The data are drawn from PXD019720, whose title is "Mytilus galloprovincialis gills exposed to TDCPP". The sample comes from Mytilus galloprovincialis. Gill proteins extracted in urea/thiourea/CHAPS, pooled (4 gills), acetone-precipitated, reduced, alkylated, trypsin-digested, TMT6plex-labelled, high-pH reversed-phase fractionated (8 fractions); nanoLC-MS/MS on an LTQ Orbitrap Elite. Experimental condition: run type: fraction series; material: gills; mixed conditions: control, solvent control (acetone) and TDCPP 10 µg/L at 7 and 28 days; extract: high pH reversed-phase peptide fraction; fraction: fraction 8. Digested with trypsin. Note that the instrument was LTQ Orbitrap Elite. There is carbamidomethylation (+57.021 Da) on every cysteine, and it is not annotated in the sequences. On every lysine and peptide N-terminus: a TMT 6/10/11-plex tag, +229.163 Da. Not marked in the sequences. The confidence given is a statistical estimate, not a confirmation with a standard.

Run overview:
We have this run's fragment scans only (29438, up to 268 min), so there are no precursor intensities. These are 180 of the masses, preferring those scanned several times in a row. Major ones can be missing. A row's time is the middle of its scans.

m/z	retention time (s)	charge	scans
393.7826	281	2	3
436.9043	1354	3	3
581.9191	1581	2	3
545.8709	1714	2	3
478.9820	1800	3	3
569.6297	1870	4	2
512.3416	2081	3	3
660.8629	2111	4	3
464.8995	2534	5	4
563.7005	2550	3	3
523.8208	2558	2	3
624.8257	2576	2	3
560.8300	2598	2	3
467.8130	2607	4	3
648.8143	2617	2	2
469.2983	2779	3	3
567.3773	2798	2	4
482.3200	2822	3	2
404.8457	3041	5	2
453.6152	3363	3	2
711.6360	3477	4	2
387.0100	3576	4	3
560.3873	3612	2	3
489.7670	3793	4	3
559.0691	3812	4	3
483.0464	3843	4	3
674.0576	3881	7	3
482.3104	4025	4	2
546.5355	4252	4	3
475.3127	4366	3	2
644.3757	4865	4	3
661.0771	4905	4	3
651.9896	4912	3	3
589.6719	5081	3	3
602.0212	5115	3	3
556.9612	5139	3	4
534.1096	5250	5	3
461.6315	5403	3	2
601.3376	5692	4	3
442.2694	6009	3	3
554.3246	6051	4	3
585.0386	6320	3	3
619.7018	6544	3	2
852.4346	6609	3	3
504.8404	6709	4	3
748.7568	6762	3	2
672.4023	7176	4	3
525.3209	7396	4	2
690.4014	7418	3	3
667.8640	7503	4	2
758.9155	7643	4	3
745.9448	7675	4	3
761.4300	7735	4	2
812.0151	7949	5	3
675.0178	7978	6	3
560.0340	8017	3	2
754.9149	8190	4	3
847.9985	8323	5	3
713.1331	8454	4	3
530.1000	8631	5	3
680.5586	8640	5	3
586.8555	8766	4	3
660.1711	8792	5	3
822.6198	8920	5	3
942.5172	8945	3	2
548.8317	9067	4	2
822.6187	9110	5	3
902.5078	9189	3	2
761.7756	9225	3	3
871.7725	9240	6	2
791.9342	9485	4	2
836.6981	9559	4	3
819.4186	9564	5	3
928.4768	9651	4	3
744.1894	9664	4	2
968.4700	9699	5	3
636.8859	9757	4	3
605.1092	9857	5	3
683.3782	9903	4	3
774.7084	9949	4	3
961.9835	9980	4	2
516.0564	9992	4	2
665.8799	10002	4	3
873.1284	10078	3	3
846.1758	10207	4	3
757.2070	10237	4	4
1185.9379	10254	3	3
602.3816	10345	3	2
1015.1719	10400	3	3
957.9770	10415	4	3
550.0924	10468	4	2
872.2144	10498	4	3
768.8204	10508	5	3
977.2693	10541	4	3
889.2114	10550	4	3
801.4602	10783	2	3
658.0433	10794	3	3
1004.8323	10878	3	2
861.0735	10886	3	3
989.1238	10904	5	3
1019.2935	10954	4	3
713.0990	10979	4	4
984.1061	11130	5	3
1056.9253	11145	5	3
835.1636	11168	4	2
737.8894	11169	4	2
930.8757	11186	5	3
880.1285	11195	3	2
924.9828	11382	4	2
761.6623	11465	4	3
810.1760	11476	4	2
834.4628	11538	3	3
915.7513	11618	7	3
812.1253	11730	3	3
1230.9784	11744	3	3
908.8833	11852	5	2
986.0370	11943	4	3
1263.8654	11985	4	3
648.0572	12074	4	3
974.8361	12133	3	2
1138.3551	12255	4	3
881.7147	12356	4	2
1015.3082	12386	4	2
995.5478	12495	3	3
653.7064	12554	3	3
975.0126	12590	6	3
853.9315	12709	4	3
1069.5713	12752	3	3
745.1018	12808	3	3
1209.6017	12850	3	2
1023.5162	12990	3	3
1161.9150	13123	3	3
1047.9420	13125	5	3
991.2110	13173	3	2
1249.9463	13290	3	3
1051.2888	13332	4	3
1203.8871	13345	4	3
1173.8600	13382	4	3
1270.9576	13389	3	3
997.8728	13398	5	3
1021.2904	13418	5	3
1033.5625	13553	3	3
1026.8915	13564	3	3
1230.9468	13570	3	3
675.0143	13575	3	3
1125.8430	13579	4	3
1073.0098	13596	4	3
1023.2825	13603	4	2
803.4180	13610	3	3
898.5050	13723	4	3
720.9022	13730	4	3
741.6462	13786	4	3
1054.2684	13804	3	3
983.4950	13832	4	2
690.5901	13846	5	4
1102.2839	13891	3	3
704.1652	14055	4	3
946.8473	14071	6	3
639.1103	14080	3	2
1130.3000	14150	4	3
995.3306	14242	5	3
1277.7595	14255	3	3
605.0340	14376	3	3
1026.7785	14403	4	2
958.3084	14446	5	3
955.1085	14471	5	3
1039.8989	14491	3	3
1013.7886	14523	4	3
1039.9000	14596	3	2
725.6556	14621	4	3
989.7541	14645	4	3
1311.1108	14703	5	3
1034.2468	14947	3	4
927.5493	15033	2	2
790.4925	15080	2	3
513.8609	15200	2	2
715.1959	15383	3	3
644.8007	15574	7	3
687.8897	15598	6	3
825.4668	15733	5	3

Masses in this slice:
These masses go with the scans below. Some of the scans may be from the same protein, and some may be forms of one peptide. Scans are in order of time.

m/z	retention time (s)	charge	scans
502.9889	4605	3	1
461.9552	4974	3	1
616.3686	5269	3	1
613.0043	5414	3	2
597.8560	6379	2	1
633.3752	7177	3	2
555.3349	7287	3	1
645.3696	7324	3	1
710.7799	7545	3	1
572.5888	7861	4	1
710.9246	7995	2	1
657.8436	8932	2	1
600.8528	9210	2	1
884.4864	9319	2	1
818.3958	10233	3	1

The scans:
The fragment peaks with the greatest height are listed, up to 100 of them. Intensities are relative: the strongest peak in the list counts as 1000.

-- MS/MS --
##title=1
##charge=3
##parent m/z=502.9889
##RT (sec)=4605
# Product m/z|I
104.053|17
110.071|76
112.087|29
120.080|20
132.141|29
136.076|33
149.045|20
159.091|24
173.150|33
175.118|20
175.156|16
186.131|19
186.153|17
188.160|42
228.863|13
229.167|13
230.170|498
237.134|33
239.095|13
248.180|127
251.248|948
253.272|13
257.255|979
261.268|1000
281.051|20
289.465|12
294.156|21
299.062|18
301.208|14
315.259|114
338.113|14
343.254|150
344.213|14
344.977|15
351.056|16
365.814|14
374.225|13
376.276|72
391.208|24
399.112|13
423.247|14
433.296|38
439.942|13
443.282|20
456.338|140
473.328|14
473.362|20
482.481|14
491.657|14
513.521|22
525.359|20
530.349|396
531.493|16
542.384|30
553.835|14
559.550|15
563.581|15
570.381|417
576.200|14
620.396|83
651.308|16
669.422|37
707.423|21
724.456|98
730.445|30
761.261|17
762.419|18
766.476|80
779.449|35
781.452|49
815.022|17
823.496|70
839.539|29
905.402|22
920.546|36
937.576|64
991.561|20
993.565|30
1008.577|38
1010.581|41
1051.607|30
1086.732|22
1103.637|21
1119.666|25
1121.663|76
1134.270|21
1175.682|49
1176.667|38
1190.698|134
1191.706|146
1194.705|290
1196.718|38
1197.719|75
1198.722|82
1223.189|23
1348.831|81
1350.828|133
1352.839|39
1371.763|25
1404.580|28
Best match: LINPGPRPGK [very strong, 99%]
Matched peaks: immonium R-17 112.087, whole tag 230.170, a1 315.259, b1 343.254, y1 376.276, y2 433.296, b2 456.338, y3 530.349, a3 542.384, b3 570.381, y4-17 669.422, b5-17 707.423, b5 724.456, y5-17 766.476, y6-17 823.496, y7-17 920.546, y7 937.576

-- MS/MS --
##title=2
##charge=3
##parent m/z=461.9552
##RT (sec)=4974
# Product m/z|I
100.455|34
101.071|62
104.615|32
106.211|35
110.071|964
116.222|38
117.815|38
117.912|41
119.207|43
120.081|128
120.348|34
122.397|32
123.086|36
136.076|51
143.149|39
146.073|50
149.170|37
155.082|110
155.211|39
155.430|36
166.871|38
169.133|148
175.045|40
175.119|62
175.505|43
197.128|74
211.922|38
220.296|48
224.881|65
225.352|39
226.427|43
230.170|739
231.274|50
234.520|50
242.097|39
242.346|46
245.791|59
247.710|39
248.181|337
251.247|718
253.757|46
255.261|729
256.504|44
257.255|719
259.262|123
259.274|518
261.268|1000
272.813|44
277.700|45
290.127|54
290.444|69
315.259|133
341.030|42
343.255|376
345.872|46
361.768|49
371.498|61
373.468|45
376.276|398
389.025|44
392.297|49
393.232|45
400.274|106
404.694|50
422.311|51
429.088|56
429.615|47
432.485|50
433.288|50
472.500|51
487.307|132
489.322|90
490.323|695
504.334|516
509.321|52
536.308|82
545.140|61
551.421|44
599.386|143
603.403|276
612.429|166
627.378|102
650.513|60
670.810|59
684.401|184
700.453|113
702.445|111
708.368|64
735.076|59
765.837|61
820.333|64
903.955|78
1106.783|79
Best match: IFHGPVQK [very strong, 99%]
Matched peaks: immonium Q 101.071, immonium H 110.071, immonium F 120.081, whole tag 230.170, a1 315.259, b1 343.255, y1 376.276, y2-17 487.307, b2 490.323, y2 504.334, a3 599.386, y3 603.403, b3 627.378, b4 684.401, y4 700.453

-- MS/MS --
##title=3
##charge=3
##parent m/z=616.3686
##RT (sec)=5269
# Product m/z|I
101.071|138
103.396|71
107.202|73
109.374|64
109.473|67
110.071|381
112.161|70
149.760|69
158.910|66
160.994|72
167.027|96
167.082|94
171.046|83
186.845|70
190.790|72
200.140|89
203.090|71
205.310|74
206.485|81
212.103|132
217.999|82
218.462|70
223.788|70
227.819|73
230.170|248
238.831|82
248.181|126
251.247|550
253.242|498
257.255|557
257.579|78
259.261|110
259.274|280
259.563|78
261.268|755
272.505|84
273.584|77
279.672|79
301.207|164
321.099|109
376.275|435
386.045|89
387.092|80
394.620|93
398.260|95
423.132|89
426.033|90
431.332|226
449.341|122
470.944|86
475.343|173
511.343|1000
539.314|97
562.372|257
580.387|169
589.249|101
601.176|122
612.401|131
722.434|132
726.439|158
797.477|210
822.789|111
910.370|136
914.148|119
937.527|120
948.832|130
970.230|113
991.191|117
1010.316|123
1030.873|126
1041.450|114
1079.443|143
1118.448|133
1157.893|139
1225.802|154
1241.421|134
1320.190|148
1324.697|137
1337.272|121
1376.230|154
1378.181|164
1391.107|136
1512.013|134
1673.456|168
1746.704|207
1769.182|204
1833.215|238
Best match: APLPNSQLANHVK [very strong, 99%]
Matched peaks: immonium Q 101.071, immonium H 110.071, whole tag 230.170, b1 301.207, y1 376.275, b2 398.260, y2 475.343, b3 511.343, y3 612.401, b5 722.434, y4 726.439, y5 797.477, b7 937.527

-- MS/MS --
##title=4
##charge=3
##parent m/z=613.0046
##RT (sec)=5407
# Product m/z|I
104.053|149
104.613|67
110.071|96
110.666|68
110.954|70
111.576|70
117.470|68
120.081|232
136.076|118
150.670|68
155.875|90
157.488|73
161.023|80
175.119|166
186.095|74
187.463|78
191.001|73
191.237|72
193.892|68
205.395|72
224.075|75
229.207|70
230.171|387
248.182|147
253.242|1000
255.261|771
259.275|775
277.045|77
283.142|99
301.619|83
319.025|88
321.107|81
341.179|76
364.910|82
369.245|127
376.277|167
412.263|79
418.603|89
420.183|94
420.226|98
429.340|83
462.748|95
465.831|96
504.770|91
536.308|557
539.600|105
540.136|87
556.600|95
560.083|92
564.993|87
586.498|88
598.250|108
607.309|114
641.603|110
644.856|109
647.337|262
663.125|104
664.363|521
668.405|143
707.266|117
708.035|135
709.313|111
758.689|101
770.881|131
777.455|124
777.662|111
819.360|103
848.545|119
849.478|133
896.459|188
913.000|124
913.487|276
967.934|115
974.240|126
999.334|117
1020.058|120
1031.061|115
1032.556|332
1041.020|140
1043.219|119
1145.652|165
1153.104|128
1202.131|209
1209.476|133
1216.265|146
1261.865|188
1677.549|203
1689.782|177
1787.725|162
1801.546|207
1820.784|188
Best match: RPGQMNFIQCK [very strong, 99%]
Matched peaks: immonium M 104.053, immonium F 120.081, whole tag 230.171, y1 376.277, y2 536.308, y3-17 647.337, y3 664.363, b4 668.405, y4 777.455, b6-17 896.459, b6 913.487

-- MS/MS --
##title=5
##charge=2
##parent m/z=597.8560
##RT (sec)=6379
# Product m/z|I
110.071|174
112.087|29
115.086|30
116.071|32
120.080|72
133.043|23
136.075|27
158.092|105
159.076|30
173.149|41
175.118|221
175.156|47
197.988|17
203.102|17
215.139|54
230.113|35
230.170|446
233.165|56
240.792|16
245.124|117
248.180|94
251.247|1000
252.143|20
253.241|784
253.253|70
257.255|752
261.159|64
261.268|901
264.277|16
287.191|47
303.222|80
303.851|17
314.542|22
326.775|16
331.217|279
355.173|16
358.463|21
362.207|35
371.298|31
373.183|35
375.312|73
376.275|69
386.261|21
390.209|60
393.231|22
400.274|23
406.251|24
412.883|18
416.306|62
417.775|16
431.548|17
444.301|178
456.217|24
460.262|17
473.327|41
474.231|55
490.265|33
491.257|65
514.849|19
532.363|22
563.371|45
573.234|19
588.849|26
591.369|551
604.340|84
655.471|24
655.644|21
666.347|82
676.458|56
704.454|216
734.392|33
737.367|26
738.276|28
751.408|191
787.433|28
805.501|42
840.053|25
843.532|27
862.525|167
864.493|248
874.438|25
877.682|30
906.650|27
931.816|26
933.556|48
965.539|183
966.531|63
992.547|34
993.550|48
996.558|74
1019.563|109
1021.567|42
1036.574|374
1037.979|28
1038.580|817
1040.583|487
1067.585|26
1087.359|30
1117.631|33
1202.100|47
Best match: TIFITGASR [very strong, 99%]
Matched peaks: immonium R-17 112.087, immonium F 120.080, y1-17 158.092, y1 175.118, internal-TGA 230.113, whole tag 230.170, y2-17 245.124, a1 303.222, b1 331.217, internal-FIT 362.207, y4-17 373.183, y4 390.209, a2 416.306, b2 444.301, y5-17 474.231, y5 491.257, a3 563.371, precursor-18^2 588.849, b3 591.369, y6 604.340, a4 676.458, b4 704.454, y7 751.408, b5 805.501, b6 862.525, y8 864.493, b7 933.556

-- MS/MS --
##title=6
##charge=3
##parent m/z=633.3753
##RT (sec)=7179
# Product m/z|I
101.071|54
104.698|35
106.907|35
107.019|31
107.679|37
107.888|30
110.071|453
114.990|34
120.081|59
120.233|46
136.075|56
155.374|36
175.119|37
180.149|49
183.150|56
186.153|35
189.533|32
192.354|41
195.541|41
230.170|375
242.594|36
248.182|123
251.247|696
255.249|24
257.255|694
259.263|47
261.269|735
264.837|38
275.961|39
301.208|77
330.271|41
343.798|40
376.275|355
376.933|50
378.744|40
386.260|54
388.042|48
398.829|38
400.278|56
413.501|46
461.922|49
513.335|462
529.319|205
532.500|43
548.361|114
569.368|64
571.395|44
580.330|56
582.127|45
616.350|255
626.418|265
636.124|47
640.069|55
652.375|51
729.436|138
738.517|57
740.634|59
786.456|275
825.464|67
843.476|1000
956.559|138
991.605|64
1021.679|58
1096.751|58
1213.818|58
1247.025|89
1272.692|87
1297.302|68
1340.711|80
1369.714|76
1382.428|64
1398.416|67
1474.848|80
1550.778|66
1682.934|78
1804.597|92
Best match: AVESLGGLSTQLHK [very strong, 99%]
Matched peaks: immonium Q 101.071, immonium H 110.071, whole tag 230.170, b1 301.208, y1 376.275, b2 400.278, y2 513.335, b3 529.319, b4 616.350, y3 626.418, b5 729.436, b6 786.456, b7-18 825.464, b7 843.476, b8 956.559, b11 1272.692

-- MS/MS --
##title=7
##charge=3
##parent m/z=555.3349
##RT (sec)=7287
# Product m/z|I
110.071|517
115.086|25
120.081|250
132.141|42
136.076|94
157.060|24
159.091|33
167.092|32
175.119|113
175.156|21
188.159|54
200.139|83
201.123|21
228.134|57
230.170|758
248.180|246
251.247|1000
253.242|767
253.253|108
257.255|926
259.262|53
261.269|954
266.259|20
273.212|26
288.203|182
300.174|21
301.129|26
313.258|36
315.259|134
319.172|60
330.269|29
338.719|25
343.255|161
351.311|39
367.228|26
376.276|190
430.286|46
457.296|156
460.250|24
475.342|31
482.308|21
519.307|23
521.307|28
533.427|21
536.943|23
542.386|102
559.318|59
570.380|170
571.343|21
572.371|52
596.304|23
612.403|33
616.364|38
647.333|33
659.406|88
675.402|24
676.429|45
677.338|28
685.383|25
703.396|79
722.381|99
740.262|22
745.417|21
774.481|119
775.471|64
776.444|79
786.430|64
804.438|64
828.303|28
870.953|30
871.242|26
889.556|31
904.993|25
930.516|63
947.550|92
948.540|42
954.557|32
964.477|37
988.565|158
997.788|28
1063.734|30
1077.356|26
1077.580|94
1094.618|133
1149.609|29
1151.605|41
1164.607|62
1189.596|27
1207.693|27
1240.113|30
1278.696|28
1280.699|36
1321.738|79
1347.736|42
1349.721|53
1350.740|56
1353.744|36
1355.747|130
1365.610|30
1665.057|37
Best match: INIFGVDSGRK [very strong, 99%]
Matched peaks: immonium F 120.081, whole tag 230.170, a1 315.259, y4^2 338.719, b1 343.255, y1 376.276, b2 457.296, a3 542.386, b3 570.380, y3-17 572.371, y4-17 659.406, y4 676.429, b5 774.481, y7-17 930.516, y7 947.550, b7 988.565, y8-17 1077.580, y8 1094.618, y9 1207.693, y10 1321.738

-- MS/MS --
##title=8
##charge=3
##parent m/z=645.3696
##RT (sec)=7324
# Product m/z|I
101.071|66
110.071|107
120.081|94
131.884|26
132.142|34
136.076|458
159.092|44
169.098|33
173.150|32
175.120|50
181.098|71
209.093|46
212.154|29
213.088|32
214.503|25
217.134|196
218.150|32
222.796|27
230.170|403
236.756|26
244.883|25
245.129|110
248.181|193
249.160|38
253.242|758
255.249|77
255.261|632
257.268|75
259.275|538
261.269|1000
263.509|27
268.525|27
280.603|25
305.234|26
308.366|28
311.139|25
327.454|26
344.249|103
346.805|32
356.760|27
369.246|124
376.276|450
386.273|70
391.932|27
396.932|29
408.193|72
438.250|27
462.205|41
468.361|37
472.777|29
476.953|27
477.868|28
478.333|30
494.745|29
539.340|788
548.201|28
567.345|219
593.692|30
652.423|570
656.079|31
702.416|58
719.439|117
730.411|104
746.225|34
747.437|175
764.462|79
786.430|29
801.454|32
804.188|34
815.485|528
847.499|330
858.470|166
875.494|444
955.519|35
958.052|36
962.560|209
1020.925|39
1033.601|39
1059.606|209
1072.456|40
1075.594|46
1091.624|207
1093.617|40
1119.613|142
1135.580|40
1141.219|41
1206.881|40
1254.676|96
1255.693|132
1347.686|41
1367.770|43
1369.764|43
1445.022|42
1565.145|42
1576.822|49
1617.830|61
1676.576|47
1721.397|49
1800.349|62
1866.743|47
Best match: RPTYQPFYLYK [very strong, 99%]
Matched peaks: immonium Q 101.071, immonium F 120.081, immonium Y 136.076, whole tag 230.170, y1 376.276, b1 386.273, internal-PFY 408.193, b5^2 438.250, y2 539.340, b3-17 567.345, y3 652.423, a4 719.439, b4-17 730.411, b4 747.437, y4 815.485, a5 847.499, b5-17 858.470, b5 875.494, b6-17 955.519, y5 962.560, y6 1059.606, a7 1091.624, b7 1119.613

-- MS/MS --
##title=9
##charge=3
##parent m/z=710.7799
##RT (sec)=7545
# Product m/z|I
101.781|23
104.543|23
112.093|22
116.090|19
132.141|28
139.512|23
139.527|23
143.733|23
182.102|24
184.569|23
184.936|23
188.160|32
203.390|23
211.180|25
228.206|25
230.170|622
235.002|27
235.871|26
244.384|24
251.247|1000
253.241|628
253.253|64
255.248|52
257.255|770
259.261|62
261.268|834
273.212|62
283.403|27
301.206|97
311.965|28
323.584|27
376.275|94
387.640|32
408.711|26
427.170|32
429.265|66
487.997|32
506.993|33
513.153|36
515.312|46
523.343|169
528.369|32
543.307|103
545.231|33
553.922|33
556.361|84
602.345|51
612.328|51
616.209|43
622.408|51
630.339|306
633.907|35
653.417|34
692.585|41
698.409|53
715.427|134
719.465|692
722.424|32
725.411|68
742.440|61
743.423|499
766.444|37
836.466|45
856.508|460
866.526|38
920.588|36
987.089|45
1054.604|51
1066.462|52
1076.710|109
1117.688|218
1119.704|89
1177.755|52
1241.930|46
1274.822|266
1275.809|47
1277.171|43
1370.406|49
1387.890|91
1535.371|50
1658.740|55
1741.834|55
Best match: AQNSILPTKPVFK [very strong, 99%]
Matched peaks: whole tag 230.170, a1 273.212, b1 301.206, y1 376.275, b2 429.265, a3 515.312, y2 523.343, b3 543.307, internal-PTK 556.361, a4 602.345, b4-18 612.328, y3 622.408, b4 630.339, internal-PTKP 653.417, a5 715.427, y4 719.465, b5-18 725.411, b5 743.423, b6 856.508, b8 1054.604, y5 1076.710, y6 1177.755, y7 1274.822, y8 1387.890

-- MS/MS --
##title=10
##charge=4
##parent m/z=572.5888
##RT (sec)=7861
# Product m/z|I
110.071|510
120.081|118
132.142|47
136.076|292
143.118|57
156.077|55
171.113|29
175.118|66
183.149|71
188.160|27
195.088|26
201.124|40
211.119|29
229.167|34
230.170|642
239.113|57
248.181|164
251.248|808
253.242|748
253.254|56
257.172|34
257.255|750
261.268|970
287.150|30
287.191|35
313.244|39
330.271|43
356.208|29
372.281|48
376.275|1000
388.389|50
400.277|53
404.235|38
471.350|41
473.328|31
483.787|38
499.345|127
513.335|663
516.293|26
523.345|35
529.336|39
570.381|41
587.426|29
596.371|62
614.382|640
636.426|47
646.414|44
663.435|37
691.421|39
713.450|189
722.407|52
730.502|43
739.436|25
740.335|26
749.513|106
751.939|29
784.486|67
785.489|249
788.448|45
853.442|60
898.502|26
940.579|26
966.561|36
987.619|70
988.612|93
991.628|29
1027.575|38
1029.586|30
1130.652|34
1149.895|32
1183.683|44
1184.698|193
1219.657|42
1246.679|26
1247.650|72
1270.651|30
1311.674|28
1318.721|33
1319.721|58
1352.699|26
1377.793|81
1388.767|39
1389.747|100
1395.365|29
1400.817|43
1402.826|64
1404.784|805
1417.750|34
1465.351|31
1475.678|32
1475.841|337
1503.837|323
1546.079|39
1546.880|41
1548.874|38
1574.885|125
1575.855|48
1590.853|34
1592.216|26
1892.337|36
Best match: GLVFRPIGDYGVAVTHK [very strong, 99%]
Matched peaks: immonium H 110.071, immonium F 120.081, immonium Y 136.076, internal-IG-28 143.118, internal-IG 171.113, internal-VT 201.124, internal-TH-28 211.119, whole tag 230.170, internal-TH 239.113, y2^2 257.172, b1 287.191, a2 372.281, y1 376.275, b2 400.277, a3 471.350, b3 499.345, y2 513.335, y3-18 596.371, y3 614.382, b4 646.414, y4 713.450, y5 784.486, b5-17 785.489, y7 940.579, b9 1184.698, y11 1388.767, b11 1404.784, b12 1503.837, b13 1574.885

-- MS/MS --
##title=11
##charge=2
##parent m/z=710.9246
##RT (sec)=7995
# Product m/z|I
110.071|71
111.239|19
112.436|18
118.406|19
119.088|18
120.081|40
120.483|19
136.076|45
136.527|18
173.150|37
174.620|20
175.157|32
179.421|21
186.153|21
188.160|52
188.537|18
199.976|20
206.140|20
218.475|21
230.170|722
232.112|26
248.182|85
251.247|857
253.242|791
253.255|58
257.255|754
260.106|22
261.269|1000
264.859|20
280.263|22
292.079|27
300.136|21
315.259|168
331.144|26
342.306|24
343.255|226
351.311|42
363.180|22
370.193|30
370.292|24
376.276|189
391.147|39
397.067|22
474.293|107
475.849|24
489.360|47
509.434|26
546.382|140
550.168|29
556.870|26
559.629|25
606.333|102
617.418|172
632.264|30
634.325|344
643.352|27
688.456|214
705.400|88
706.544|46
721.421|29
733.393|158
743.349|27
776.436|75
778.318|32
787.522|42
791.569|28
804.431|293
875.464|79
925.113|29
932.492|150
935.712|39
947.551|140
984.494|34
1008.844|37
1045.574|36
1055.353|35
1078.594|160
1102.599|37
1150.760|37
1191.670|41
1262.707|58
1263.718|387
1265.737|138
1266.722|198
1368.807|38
Best match: IMCVAAGIK [very strong, 99%]
Matched peaks: whole tag 230.170, a1 315.259, internal-CVA 331.144, b1 343.255, y1 376.276, internal-MCV 391.147, b2 474.293, y2 489.360, y3 546.382, a3 606.333, y4 617.418, b3 634.325, y5 688.456, a4 705.400, b4 733.393, a5 776.436, y6 787.522, b5 804.431, b6 875.464, b7 932.492, y7 947.551, b8 1045.574, y8 1078.594

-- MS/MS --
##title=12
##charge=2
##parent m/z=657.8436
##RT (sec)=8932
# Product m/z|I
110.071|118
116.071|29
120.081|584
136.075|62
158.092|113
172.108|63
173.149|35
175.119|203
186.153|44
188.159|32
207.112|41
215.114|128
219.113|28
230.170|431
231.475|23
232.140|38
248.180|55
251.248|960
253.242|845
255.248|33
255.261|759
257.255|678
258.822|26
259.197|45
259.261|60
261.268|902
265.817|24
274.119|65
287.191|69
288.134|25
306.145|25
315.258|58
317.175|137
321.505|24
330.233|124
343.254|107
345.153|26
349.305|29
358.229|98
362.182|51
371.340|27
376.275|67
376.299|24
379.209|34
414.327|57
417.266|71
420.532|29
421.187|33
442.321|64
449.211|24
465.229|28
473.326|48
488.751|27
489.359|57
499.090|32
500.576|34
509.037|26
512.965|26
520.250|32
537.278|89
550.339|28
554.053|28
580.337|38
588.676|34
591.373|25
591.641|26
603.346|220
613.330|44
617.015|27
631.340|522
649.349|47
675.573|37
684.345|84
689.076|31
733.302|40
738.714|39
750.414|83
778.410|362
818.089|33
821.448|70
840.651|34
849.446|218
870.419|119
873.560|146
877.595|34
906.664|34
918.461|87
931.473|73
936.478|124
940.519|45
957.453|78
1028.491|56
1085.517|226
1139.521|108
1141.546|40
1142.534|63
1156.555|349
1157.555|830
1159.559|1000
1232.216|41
Best match: GASWFASFGR [very strong, 99%]
Matched peaks: immonium F 120.081, y1-17 158.092, y1 175.119, y2-17 215.114, whole tag 230.170, y2 232.140, a1 259.197, b1 287.191, internal-FAS-18 288.134, internal-FAS 306.145, a2 330.233, internal-ASW 345.153, b2 358.229, y3-17 362.182, y3 379.209, a3 417.266, internal-SWF 421.187, y4-17 449.211, y5-17 520.250, y5 537.278, a4 603.346, b4-18 613.330, b4 631.340, y6 684.345, a5 750.414, b5 778.410, a6 821.448, b6 849.446, y7 870.419, b7-18 918.461, b7 936.478, y8 957.453, y9 1028.491

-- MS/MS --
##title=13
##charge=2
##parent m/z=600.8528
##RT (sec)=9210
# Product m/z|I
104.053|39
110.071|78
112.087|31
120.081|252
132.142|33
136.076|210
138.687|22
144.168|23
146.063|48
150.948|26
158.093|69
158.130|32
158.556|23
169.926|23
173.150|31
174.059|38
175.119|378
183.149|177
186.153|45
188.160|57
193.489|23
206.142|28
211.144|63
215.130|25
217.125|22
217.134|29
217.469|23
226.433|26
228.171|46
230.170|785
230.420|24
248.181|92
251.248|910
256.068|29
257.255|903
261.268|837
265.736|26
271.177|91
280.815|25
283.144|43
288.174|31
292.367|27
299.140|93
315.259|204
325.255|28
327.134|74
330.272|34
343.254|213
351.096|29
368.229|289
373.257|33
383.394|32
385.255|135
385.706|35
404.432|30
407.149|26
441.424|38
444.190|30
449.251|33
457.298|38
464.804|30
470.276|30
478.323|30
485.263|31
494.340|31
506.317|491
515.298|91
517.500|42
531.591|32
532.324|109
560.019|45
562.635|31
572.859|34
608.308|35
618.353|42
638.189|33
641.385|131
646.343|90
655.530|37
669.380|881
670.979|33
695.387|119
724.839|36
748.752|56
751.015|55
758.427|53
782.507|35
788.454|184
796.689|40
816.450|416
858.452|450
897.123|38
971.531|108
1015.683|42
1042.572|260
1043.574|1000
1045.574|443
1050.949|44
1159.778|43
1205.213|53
Best match: LYYFPIR [strong, 95%]
Matched peaks: immonium R-17 112.087, immonium F 120.081, immonium Y 136.076, y1-17 158.093, y1 175.119, whole tag 230.170, y2-17 271.177, a1 315.259, b1 343.254, y3-17 368.229, y3 385.255, a2 478.323, b2 506.317, y4-17 515.298, y4 532.324, a3 641.385, b3 669.380, y5 695.387, a4 788.454, b4 816.450, y6 858.452

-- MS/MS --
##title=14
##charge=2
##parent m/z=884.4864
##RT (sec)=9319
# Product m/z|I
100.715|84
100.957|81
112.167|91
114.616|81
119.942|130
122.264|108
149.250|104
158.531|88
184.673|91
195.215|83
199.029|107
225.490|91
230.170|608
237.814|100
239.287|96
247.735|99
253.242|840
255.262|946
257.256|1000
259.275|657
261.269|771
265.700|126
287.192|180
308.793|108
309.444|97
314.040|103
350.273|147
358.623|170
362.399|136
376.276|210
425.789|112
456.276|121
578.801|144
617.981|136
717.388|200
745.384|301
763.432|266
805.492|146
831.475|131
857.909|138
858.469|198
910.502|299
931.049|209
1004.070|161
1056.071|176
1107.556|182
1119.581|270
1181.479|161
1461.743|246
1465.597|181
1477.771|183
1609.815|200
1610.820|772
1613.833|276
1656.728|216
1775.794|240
Best match: GIGQCIFNCLK [strong, 90%]
Matched peaks: whole tag 230.170, b1 287.192, y1 376.276, a5 717.388, b5 745.384, y4 763.432, b6 858.469, y5 910.502, b8 1119.581

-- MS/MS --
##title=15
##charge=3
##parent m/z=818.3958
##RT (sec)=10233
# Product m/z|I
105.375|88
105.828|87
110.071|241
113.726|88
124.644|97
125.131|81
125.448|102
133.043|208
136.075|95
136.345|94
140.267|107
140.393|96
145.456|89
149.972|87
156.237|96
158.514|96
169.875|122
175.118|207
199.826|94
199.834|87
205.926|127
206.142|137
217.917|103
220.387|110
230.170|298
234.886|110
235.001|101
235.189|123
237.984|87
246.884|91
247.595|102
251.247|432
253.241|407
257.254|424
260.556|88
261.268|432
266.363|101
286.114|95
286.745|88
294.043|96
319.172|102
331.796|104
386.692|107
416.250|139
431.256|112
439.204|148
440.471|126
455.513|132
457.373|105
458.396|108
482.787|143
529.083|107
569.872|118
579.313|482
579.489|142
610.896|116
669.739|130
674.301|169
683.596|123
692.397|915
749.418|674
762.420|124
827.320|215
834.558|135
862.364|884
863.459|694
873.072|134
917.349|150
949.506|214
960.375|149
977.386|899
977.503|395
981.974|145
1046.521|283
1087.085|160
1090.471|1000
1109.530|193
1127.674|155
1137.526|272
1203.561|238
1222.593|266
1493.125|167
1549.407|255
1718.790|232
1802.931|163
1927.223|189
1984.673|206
Best match: WYLGNNCLLLN[Deamidated]GMSMHSGR [very strong, 99%]
Matched peaks: immonium H 110.071, immonium C(cam) 133.043, immonium Y 136.075, y1 175.118, whole tag 230.170, internal-GNN 286.114, y3 319.172, b1 416.250, y4-17 439.204, b2 579.313, y6 674.301, b3 692.397, b4 749.418, y8 862.364, b5 863.459, a6 949.506, y9-17 960.375, y9 977.386, b6 977.503, y10 1090.471, b7 1137.526, y11 1203.561

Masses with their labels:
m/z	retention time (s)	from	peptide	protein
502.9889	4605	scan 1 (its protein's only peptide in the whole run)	LINPGPRPGK	Uncharacterized protein (A0A8B6HMV5) (rests on one peptide)
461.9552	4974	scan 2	IFHGPVQK	Blast:Caspase-8 (A0A8B6F139)
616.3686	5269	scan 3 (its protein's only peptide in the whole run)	APLPNSQLANHVK	Metaxin (A0A8B6C5T7) (rests on one peptide)
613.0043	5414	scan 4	RPGQMNFIQCK	Uncharacterized protein (A0A8B6E041)
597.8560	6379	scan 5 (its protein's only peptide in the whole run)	TIFITGASR	Hydroxysteroid dehydrogenase-like protein 2 (A0A8B6BVE0) (rests on one peptide)
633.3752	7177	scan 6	AVESLGGLSTQLHK	long-chain-fatty-acid--CoA ligase (A0A8B6EWM2)
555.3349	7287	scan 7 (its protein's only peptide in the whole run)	INIFGVDSGRK	WD repeat-containing protein 61 (A0A8B6GS64) (rests on one peptide)
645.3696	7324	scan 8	RPTYQPFYLYK	a variant or close relative of Nacre apextrin-like protein 1 (A0A0K0PV08)
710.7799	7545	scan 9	AQNSILPTKPVFK	Echinoderm microtubule-associated protein-like 1/2 (A0A8B6GYV7)
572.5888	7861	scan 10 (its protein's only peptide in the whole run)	GLVFRPIGDYGVAVTHK	Uncharacterized protein (A0A8B6HA86) (rests on one peptide)
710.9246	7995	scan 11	IMCVAAGIK	Prostaglandin-H2 D-isomerase / glutathione transferase (A0A8B6GEG5)
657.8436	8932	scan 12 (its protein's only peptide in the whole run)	GASWFASFGR	NADH dehydrogenase [ubiquinone] flavoprotein 1, mitochondrial (A0A8B6BFI3) (rests on one peptide)
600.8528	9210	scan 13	LYYFPIR	Prostaglandin-H2 D-isomerase / glutathione transferase (A0A8B6GEG5)
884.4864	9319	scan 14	GIGQCIFNCLK	Uncharacterized protein (A0A8B6E041)
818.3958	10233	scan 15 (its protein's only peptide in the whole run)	WYLGNNCLLLN[Deamidated]GMSMHSGR	TNF ligand-like 1 (A0A0C5PIY0) (rests on one peptide)

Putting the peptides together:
- Scans 4 and 14: 2 peptides of Uncharacterized protein (MGAL_10B047753, A0A8B6E041). These scans cover residues 81-102 of its 109 residues.
- Scans 11 and 13: 2 peptides of Prostaglandin-H2 D-isomerase / glutathione transferase (MGAL_10B019345, A0A8B6GEG5). These scans cover residues 6-12 and 20-28 of its 205 residues.